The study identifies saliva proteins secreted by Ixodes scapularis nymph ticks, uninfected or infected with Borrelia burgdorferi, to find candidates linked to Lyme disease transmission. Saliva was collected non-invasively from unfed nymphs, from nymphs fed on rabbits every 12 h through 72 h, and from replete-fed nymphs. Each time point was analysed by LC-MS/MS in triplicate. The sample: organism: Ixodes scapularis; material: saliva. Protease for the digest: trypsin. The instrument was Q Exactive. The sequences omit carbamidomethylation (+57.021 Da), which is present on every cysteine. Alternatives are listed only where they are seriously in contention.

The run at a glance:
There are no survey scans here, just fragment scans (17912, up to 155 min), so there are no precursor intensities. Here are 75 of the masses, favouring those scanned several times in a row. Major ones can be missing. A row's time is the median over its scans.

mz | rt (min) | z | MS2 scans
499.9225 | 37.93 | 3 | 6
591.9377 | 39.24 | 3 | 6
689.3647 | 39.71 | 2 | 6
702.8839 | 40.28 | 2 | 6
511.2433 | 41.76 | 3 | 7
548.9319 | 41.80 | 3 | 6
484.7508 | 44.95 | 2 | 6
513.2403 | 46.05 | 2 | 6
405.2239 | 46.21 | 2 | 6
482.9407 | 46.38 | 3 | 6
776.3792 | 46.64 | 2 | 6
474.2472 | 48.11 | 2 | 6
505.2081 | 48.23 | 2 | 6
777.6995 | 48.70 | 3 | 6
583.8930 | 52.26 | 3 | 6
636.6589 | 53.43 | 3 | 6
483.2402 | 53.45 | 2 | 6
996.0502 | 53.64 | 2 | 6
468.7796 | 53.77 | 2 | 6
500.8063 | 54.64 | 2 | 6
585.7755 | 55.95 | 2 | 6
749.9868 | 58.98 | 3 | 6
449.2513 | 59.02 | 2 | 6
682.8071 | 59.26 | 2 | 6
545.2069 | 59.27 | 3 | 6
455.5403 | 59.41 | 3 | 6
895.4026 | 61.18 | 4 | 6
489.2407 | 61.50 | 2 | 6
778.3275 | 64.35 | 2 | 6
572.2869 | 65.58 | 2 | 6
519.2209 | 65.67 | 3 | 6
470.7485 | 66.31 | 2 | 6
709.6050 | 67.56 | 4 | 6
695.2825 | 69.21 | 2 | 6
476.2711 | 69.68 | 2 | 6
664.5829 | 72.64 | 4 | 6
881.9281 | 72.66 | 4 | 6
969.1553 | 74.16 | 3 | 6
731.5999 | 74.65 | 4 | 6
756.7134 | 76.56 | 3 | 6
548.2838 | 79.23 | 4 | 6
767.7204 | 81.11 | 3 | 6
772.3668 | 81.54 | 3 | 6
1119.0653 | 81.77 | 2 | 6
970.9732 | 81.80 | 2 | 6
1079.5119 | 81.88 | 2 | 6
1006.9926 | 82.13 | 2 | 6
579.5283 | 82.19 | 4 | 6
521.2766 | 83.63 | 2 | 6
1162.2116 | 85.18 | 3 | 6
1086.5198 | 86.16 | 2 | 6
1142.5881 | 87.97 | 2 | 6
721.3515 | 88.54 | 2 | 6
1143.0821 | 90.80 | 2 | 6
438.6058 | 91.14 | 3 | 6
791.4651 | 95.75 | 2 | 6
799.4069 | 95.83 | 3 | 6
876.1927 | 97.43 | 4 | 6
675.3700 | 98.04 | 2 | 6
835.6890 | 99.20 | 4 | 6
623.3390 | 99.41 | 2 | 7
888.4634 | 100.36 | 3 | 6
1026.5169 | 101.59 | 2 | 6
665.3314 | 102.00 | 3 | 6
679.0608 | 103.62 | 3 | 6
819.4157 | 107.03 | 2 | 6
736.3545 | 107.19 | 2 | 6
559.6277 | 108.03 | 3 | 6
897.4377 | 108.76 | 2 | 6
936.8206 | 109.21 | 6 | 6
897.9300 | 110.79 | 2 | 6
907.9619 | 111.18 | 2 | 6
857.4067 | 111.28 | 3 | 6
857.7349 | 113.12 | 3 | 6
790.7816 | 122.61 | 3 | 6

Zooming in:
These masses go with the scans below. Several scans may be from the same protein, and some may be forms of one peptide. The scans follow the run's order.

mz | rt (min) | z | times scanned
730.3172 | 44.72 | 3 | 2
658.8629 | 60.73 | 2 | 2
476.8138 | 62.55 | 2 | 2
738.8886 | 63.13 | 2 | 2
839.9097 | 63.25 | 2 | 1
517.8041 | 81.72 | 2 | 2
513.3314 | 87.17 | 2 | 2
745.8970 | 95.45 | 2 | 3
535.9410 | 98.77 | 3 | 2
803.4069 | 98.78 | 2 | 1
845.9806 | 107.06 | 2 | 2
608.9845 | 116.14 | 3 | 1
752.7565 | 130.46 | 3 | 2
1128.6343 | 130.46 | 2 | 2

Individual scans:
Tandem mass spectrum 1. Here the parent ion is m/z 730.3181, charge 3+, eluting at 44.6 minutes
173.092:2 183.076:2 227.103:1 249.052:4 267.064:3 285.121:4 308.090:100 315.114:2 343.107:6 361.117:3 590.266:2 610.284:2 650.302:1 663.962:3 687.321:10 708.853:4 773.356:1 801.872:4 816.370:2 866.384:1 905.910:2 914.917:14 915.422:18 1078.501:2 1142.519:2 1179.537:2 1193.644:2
Candidate: EACPEGSAAHTYVEPPHAHE [99%]
Source protein: Secreted cysteine rich protein, putative (8038126, B7QA06)
Matched peaks: a2 = 173.092 | b2-H2O = 183.076 | y2 = 285.121 | b3-H2O = 343.107 | b3 = 361.117 | y5 = 590.266 | y17^3 = 610.284 | y6 = 687.321 | y14^2 = 773.356 | y15^2 = 801.872 | y7 = 816.370 | y16^2 = 866.384 | y17-H2O^2 = 905.910 | y17^2 = 914.917 | y8 = 915.422 | y9 = 1078.501 | y10 = 1179.537

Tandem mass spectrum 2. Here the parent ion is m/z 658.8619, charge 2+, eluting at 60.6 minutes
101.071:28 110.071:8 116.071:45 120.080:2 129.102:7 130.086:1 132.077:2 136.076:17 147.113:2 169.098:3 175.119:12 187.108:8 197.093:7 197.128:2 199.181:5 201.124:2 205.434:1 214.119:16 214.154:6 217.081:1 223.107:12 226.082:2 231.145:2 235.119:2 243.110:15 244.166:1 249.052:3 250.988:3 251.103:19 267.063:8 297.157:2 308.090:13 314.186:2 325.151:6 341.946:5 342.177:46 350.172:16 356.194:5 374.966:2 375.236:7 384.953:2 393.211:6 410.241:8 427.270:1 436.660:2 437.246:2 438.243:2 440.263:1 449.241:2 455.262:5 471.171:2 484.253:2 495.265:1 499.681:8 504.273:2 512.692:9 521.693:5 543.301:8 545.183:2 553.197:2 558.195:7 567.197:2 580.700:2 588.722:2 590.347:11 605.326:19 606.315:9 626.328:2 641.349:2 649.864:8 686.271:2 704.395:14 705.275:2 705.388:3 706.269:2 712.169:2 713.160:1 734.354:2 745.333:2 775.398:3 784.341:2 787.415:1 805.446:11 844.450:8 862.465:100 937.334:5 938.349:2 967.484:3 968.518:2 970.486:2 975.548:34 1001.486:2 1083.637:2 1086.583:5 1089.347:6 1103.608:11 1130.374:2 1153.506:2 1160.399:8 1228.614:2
Candidate: VNQIGTVTESIR [99%]
Source protein: Enolase (A0A4D5RG18)
Matched peaks: immonium Q = 101.071 | y1 = 175.119 | b2-NH3 = 197.093 | int(TV) = 201.124 | b2 = 214.119 | int(ES) = 217.081 | int(NQ) = 243.110 | a3 = 314.186 | b3-NH3 = 325.151 | b3 = 342.177 | int(NQI) = 356.194 | y3 = 375.236 | a4 = 427.270 | b4 = 455.262 | y10-H2O^2 = 543.301 | y5 = 605.326 | prec-H2O^2 = 649.864 | y6 = 704.395 | y7 = 805.446 | y8-H2O = 844.450 | y8 = 862.465 | y9 = 975.548 | y10-NH3 = 1086.583 | y10 = 1103.608

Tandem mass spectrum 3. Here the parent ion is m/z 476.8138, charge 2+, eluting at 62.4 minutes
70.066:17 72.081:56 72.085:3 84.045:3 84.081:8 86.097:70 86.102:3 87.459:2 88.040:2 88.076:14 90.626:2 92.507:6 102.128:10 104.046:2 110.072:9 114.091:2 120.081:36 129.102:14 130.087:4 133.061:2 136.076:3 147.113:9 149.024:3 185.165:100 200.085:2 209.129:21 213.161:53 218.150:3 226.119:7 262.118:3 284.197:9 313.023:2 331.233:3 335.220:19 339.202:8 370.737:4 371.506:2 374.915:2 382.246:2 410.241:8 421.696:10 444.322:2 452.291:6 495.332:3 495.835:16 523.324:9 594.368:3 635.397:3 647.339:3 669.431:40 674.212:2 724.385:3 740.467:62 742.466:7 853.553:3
Candidate: VIAPQLIAK [99%]
Source protein: Enolase (A0A4D5RG18)
Matched peaks: immonium P = 70.066 | immonium V = 72.081 | immonium Q-NH3 = 84.045 | immonium K-NH3 = 84.081 | immonium L/I = 86.097 | y1-H2O = 129.102 | y1-NH3 = 130.087 | y1 = 147.113 | a2 = 185.165 | b2 = 213.161 | y2 = 218.150 | int(PQ) = 226.119 | b3 = 284.197 | y3 = 331.233 | y6^2 = 335.220 | int(PQL) = 339.202 | y7^2 = 370.737 | int(IAPQ) = 410.241 | y4 = 444.322 | int(PQLIA) = 523.324 | y6 = 669.431 | y7 = 740.467 | y8 = 853.553

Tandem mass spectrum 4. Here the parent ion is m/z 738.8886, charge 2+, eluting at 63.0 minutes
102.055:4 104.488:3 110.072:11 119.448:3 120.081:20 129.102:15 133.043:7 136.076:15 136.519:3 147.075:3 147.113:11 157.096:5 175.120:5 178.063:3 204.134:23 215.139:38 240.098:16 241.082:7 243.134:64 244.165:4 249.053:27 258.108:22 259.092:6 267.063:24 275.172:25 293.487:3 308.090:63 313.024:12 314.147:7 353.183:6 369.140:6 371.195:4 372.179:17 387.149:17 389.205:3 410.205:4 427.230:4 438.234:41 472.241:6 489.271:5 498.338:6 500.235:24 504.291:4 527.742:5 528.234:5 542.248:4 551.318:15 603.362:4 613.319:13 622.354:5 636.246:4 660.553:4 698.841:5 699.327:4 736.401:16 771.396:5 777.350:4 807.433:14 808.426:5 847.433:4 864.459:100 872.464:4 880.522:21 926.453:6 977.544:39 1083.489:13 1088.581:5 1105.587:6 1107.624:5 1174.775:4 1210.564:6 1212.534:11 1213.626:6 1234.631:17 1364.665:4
Candidate: IEEQLGANAIYAGK [99%]
Source protein: Enolase (A0A4D5RG18)
Matched peaks: immonium E = 102.055 | y1-H2O = 129.102 | immonium Y = 136.076 | y1 = 147.113 | y2 = 204.134 | a2 = 215.139 | int(EQ-H2O) = 240.098 | int(EE-H2O) = 241.082 | b2 = 243.134 | int(EQ) = 258.108 | int(EE) = 259.092 | y3 = 275.172 | int(GANA) = 314.147 | int(EQL-H2O) = 353.183 | int(EEQ-H2O) = 369.140 | int(EQL) = 371.195 | b3 = 372.179 | int(EEQ) = 387.149 | y4 = 438.234 | a4 = 472.241 | y10^2 = 489.271 | b4 = 500.235 | y5 = 551.318 | b5 = 613.319 | y6 = 622.354 | y7 = 736.401 | y8 = 807.433 | y9-NH3 = 847.433 | y9 = 864.459 | b9 = 926.453 | y10 = 977.544 | y11-NH3 = 1088.581 | y11 = 1105.587 | y12 = 1234.631

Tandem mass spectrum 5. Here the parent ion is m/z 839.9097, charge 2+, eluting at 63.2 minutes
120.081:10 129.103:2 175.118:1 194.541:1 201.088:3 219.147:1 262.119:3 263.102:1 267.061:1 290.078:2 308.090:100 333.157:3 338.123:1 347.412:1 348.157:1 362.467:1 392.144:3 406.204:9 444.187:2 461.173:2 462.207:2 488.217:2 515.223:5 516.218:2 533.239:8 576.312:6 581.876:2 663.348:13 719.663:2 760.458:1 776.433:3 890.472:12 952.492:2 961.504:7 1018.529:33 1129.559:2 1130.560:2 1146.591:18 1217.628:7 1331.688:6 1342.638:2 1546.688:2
Candidate: EAFNAQGANLSGISGSR [99%]
Source protein: Serine protease inhibitor, putative (IscW_ISCW005088, B7PH24)
Matched peaks: immonium F = 120.081 | y1 = 175.118 | b2 = 201.088 | int(FN) = 262.119 | int(AFN) = 333.157 | b3 = 348.157 | y4 = 406.204 | b4-H2O = 444.187 | b4 = 462.207 | b5-H2O = 515.223 | b5-NH3 = 516.218 | b5 = 533.239 | y6 = 576.312 | y7 = 663.348 | y8 = 776.433 | y9 = 890.472 | y10 = 961.504 | y11 = 1018.529 | y12-NH3 = 1129.559 | y12-NH3+i = 1130.560 | y12 = 1146.591 | y13 = 1217.628 | y14 = 1331.688 | b14-H2O = 1342.638

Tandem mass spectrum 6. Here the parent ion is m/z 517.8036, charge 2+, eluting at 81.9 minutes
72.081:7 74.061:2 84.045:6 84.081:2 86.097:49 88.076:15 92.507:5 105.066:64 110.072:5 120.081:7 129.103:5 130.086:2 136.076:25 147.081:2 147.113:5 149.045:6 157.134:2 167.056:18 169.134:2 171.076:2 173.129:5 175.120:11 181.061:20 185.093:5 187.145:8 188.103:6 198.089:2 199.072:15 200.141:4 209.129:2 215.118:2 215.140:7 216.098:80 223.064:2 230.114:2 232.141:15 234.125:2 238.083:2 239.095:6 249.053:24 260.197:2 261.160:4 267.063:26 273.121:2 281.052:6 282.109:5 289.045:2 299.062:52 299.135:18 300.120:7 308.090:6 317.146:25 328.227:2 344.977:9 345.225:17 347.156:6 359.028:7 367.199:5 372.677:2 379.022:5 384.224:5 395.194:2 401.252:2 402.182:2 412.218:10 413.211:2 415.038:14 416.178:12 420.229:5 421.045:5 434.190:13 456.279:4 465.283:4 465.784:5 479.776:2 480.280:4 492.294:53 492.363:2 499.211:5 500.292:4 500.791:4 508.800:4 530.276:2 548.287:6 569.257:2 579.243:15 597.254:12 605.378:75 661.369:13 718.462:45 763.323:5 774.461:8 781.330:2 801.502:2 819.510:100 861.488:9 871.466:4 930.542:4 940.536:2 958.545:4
Candidate: SQTLLFLGR [99%]
Source protein: Serine protease inhibitor, putative (IscW_ISCW005088, B7PH24)
Matched peaks: immonium T = 74.061 | immonium Q-NH3 = 84.045 | immonium L/I = 86.097 | immonium F = 120.081 | y1 = 175.120 | int(TL-CO) = 187.145 | a2 = 188.103 | b2-H2O = 198.089 | b2-NH3 = 199.072 | int(TL) = 215.140 | b2 = 216.098 | int(QT) = 230.114 | y2 = 232.141 | int(LF) = 261.160 | b3-H2O = 299.135 | b3-NH3 = 300.120 | b3 = 317.146 | y3 = 345.225 | y7-H2O^2 = 401.252 | b4-H2O = 412.218 | int(QTLL) = 456.279 | y8-H2O^2 = 465.283 | y8-H2O^2+i = 465.784 | y4 = 492.294 | prec-H2O^2 = 508.800 | y5 = 605.378 | y6 = 718.462 | y7-H2O = 801.502 | y7 = 819.510 | y8-NH3 = 930.542

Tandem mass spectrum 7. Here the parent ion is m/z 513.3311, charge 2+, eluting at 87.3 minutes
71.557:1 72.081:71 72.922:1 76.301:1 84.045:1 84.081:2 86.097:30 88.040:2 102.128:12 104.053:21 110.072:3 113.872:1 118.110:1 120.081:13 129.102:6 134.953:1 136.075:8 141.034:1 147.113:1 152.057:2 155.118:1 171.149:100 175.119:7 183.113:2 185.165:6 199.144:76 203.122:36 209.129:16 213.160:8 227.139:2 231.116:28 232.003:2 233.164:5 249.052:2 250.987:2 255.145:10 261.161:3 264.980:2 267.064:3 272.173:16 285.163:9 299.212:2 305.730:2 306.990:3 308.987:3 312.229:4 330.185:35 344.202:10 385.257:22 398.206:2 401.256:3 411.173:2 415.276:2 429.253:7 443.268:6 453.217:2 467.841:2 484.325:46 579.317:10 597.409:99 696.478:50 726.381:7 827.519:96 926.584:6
Candidate: VVMVLVLPR [99%]
Source protein: Serine protease inhibitor, putative (IscW_ISCW005088, B7PH24)
Matched peaks: immonium V = 72.081 | immonium L/I = 86.097 | immonium M = 104.053 | a2 = 171.149 | y1 = 175.119 | int(VL-CO) = 185.165 | b2 = 199.144 | int(VM-CO) = 203.122 | int(VL) = 213.160 | int(VM) = 231.116 | y2-NH3 = 255.145 | y2 = 272.173 | int(VLV) = 312.229 | b3 = 330.185 | int(MVL) = 344.202 | y3 = 385.257 | a4 = 401.256 | b4 = 429.253 | int(VMVL) = 443.268 | y4 = 484.325 | y5 = 597.409 | y6 = 696.478 | y7 = 827.519 | y8 = 926.584

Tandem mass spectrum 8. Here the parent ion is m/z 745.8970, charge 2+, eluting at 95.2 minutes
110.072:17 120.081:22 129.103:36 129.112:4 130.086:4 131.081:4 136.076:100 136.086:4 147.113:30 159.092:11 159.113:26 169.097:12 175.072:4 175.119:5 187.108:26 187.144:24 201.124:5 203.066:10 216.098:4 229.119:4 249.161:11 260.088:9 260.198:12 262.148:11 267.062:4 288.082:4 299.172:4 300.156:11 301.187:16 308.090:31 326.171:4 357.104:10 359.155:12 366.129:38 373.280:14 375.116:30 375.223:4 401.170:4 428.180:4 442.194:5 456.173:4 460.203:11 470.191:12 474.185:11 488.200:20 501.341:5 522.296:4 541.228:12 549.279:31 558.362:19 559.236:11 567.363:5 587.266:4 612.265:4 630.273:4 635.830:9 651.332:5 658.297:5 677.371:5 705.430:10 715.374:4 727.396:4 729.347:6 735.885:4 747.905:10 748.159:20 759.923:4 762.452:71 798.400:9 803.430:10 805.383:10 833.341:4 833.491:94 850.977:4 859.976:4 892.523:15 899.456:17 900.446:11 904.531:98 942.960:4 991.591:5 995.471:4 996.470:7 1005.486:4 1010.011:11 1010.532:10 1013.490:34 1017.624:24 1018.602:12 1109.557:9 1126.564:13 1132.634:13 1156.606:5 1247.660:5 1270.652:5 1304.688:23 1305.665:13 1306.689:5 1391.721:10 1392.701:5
Candidate: VSGDDLAAGFGQLLK [99%]
Source protein: Serine protease inhibitor, putative (IscW_ISCW005088, B7PH24)
Matched peaks: immonium F = 120.081 | y1-H2O = 129.103 | y1-NH3 = 130.086 | y1 = 147.113 | a2 = 159.113 | b2-H2O = 169.097 | b2 = 187.108 | int(SGD) = 260.088 | y2 = 260.198 | int(GDD) = 288.082 | int(GQL) = 299.172 | int(DLA) = 300.156 | b4 = 359.155 | y3 = 373.280 | int(SGDD) = 375.116 | int(GDDL) = 401.170 | b5-H2O = 456.173 | b5 = 474.185 | y4 = 501.341 | y5 = 558.362 | b6 = 587.266 | b7 = 658.297 | y6 = 705.430 | b8 = 729.347 | y7 = 762.452 | y8 = 833.491 | y9 = 904.531 | y10 = 1017.624 | y11 = 1132.634 | y12 = 1247.660 | y13 = 1304.688 | y14 = 1391.721

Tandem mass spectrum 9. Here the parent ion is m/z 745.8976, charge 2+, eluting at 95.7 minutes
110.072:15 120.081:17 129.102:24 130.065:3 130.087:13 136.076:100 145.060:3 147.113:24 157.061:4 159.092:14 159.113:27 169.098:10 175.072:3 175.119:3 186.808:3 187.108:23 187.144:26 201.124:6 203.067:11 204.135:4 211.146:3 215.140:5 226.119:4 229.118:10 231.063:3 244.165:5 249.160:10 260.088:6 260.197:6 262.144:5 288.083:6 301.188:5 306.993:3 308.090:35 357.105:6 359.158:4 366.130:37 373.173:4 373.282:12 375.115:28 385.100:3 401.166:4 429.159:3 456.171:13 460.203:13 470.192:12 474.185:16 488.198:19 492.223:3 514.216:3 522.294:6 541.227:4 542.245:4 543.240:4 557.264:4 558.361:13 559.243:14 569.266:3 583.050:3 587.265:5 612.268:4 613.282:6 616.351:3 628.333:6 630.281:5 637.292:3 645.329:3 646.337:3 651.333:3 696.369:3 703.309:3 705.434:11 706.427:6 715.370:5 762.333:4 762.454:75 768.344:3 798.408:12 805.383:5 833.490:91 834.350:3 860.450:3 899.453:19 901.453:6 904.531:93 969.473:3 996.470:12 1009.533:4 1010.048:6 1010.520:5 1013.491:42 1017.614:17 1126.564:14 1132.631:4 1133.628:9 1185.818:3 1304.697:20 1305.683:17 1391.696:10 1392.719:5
Same precursor as scan 8. Recurring here: that scan's y6, y7, y8, y9, y10, y11, y13 and y14.
Candidate: VSGDDLAAGFGQLLK [99%]
Source protein: Serine protease inhibitor, putative (IscW_ISCW005088, B7PH24)
Matched peaks: immonium F = 120.081 | y1-H2O = 129.102 | y1-NH3 = 130.087 | int(SG) = 145.060 | y1 = 147.113 | a2 = 159.113 | b2-H2O = 169.098 | b2 = 187.108 | int(DL-CO) = 201.124 | int(DD-CO) = 203.067 | b3-H2O = 226.119 | int(DL) = 229.118 | int(DD) = 231.063 | int(SGD) = 260.088 | y2 = 260.197 | int(GDD) = 288.083 | b4 = 359.158 | y3 = 373.282 | int(SGDD) = 375.115 | int(GDDL) = 401.166 | b5-H2O = 456.171 | b5 = 474.185 | y5 = 558.361 | b6-H2O = 569.266 | b6 = 587.265 | y14^2 = 696.369 | y6 = 705.434 | y7 = 762.454 | b9-H2O = 768.344 | y8 = 833.490 | y9 = 904.531 | y10 = 1017.614 | y11 = 1132.631 | y13 = 1304.697 | y14 = 1391.696

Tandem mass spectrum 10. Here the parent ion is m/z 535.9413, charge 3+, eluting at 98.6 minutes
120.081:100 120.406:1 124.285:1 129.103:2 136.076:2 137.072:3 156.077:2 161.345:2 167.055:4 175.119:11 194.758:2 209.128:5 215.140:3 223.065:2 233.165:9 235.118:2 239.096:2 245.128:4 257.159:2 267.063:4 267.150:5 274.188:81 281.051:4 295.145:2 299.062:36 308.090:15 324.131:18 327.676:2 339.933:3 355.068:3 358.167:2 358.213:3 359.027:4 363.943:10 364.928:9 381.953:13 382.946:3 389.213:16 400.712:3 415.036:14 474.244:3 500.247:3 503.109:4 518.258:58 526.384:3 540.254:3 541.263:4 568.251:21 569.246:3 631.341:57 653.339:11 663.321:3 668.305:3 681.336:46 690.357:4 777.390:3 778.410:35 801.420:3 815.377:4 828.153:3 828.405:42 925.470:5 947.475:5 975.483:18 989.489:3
Candidate: ADHPFIFFIEDVR [99%]
Source protein: Serine protease inhibitor, putative (IscW_ISCW005088, B7PH24)
Matched peaks: immonium F = 120.081 | y1 = 175.119 | int(HP) = 235.118 | int(PF) = 245.128 | y2-NH3 = 257.159 | int(FF-CO) = 267.150 | y2 = 274.188 | int(FF) = 295.145 | b3 = 324.131 | int(PFI) = 358.213 | y3 = 389.213 | y4-H2O = 500.247 | y4 = 518.258 | a5 = 540.254 | b5 = 568.251 | y5 = 631.341 | a6 = 653.339 | b6-H2O = 663.321 | b6 = 681.336 | y6 = 778.410 | b7 = 828.405 | y7 = 925.470

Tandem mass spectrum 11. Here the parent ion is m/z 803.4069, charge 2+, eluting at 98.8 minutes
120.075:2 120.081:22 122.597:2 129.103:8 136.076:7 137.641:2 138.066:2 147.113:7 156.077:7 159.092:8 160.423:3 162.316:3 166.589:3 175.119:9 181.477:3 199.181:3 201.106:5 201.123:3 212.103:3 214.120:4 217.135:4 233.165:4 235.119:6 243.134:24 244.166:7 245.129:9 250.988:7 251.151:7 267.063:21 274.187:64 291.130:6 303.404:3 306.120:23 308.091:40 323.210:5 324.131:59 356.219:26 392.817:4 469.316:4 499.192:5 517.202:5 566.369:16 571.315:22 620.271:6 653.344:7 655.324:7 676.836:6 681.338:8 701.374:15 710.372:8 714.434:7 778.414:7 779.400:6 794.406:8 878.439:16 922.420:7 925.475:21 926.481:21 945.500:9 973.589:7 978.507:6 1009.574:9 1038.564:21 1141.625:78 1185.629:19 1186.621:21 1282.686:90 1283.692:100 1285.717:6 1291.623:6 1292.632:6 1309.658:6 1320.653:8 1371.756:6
Same neutral mass as scan 10, at another charge and at about the same time. The peaks in common include scan 10's b3, b6, y1, y2, y6 and y7.
Candidate: ADHPFIFFIEDVR [99%]
Source protein: Serine protease inhibitor, putative (IscW_ISCW005088, B7PH24)
Matched peaks: immonium F = 120.081 | y1 = 175.119 | y2 = 274.187 | b3-H2O = 306.120 | b3 = 324.131 | a6 = 653.344 | b6 = 681.338 | y11-H2O^2 = 701.374 | y11^2 = 710.372 | y6 = 778.414 | prec-H2O^2 = 794.406 | y7 = 925.475 | y7+i = 926.481 | y8 = 1038.564 | y9 = 1185.629 | y10 = 1282.686 | y10+i = 1283.692

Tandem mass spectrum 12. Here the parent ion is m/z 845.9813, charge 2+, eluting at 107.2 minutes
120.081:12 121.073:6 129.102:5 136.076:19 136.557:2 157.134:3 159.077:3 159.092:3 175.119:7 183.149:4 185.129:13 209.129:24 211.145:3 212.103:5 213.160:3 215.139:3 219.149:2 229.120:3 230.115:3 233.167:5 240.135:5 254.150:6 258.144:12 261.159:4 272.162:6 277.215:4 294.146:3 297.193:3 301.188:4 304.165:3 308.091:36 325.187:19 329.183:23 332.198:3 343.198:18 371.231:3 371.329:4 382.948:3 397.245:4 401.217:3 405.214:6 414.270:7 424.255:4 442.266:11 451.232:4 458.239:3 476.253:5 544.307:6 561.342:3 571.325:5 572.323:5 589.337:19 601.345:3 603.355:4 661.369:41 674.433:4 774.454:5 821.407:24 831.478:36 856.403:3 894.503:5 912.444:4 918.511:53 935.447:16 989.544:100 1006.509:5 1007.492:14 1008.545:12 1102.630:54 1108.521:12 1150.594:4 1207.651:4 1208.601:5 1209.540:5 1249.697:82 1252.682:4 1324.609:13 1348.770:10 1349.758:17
Candidate: IASAVFIASGLPIFER [99%]
Source protein: Serine protease inhibitor, putative (IscW_ISCW005088, B7PH24)
Matched peaks: immonium F = 120.081 | a2 = 157.134 | int(AS) = 159.077 | y1 = 175.119 | int(LP-CO) = 183.149 | b2 = 185.129 | int(LP) = 211.145 | int(ASA-H2O) = 212.103 | int(ASA) = 230.115 | int(FI-CO) = 233.167 | int(SAV-H2O) = 240.135 | b3-H2O = 254.150 | int(SAV) = 258.144 | int(FI) = 261.159 | b3 = 272.162 | y2 = 304.165 | b4-H2O = 325.187 | int(ASAV) = 329.183 | int(FIA) = 332.198 | b4 = 343.198 | int(SAVF) = 405.214 | a5 = 414.270 | b5-H2O = 424.255 | b5 = 442.266 | y3 = 451.232 | a6 = 561.342 | b6-H2O = 571.325 | b6 = 589.337 | y5 = 661.369 | y6 = 774.454 | y7 = 831.478 | y8 = 918.511 | y9 = 989.544 | y10 = 1102.630 | y11 = 1249.697 | y12 = 1348.770

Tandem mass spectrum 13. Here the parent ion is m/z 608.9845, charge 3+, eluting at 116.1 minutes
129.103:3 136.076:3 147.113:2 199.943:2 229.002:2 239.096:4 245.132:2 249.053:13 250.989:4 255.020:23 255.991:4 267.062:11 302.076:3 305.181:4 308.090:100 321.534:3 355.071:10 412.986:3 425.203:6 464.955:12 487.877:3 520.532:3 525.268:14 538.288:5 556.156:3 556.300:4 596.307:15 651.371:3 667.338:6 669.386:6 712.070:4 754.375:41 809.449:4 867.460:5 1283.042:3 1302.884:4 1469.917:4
Candidate: EALELIMSAISAAGYTGK [99%]
Source protein: Enolase (A0A4D5RG18)
Matched peaks: y1-H2O = 129.103 | immonium Y = 136.076 | y1 = 147.113 | y3 = 305.181 | b4-H2O = 425.203 | y5 = 525.268 | b5-H2O = 538.288 | b5 = 556.300 | y6 = 596.307 | b6-H2O = 651.371 | y7 = 667.338 | b6 = 669.386 | y8 = 754.375 | y9 = 867.460

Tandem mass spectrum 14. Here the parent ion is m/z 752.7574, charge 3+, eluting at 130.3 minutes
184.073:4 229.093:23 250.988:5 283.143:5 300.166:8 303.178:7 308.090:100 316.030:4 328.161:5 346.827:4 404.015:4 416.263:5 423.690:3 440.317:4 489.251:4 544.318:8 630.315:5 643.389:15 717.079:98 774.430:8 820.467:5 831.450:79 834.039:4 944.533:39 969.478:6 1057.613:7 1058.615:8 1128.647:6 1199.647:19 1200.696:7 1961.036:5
Candidate: GGNVFLSPVSVAAILGMVQLGAR [99%]
Source protein: Serine protease inhibitor, putative (IscW_ISCW005088, B7PH24)
Matched peaks: b3 = 229.093 | a4 = 300.166 | y3 = 303.178 | b4 = 328.161 | y4 = 416.263 | y5 = 544.318 | y6 = 643.389 | y7 = 774.430 | y8 = 831.450 | y9 = 944.533 | y10 = 1057.613 | y10+i = 1058.615 | y11 = 1128.647 | b13 = 1199.647

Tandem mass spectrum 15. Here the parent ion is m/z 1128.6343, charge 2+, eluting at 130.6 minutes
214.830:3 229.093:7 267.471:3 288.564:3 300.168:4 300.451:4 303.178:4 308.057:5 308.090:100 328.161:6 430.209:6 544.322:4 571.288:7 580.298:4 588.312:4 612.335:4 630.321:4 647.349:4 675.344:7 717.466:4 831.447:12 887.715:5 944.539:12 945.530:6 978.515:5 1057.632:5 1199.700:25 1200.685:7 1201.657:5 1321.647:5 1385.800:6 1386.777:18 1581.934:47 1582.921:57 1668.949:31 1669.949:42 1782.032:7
The same neutral mass as scan 14, at another charge and at about the same time. Recurring here: scan 14's b3, b4, y3, y5, y8, y9 and y10.
Candidate: GGNVFLSPVSVAAILGMVQLGAR [99%]
Source protein: Serine protease inhibitor, putative (IscW_ISCW005088, B7PH24)
Matched peaks: b3 = 229.093 | a4 = 300.168 | y3 = 303.178 | b4 = 328.161 | y5 = 544.322 | b6-NH3 = 571.288 | b6 = 588.312 | a7 = 647.349 | b7 = 675.344 | y8 = 831.447 | y9 = 944.539 | y10 = 1057.632 | y12 = 1199.700 | y14 = 1385.800 | y16 = 1581.934 | y17 = 1668.949 | y17+i = 1669.949 | y18 = 1782.032

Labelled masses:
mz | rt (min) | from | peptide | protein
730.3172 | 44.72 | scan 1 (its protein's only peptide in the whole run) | EACPEGSAAHTYVEPPHAHE | Secreted cysteine rich protein, putative (B7QA06) (rests on one peptide)
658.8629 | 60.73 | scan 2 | VNQIGTVTESIR | Enolase (A0A4D5RG18)
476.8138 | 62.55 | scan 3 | VIAPQLIAK | Enolase (A0A4D5RG18)
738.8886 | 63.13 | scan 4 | IEEQLGANAIYAGK | Enolase (A0A4D5RG18)
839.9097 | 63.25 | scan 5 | EAFNAQGANLSGISGSR | Serine protease inhibitor, putative (B7PH24)
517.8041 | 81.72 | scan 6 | SQTLLFLGR | Serine protease inhibitor, putative (B7PH24)
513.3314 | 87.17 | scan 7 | VVMVLVLPR | Serine protease inhibitor, putative (B7PH24)
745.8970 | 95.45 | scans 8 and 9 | VSGDDLAAGFGQLLK | Serine protease inhibitor, putative (B7PH24)
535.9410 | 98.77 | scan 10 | ADHPFIFFIEDVR | Serine protease inhibitor, putative (B7PH24)
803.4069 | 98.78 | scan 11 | ADHPFIFFIEDVR | Serine protease inhibitor, putative (B7PH24)
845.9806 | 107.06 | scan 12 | IASAVFIASGLPIFER | Serine protease inhibitor, putative (B7PH24)
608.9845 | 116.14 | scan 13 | EALELIMSAISAAGYTGK | Enolase (A0A4D5RG18)
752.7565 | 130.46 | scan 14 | GGNVFLSPVSVAAILGMVQLGAR | Serine protease inhibitor, putative (B7PH24)
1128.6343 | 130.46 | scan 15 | GGNVFLSPVSVAAILGMVQLGAR | Serine protease inhibitor, putative (B7PH24)

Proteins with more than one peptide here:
- Scans 2, 3, 4 and 13: 4 peptides of Enolase (A0A4D5RG18). These scans cover residues 72-80, 222-239, 345-356 and 414-427 of its 433 residues.
- Scans 5, 6, 7, 8, 9, 10, 11, 12, 14 and 15: 7 peptides of Serine protease inhibitor, putative (IscW_ISCW005088, B7PH24). These scans cover residues 349-371, 392-406, 418-433, 555-563, 618-634 and 678-699 of its 703 residues.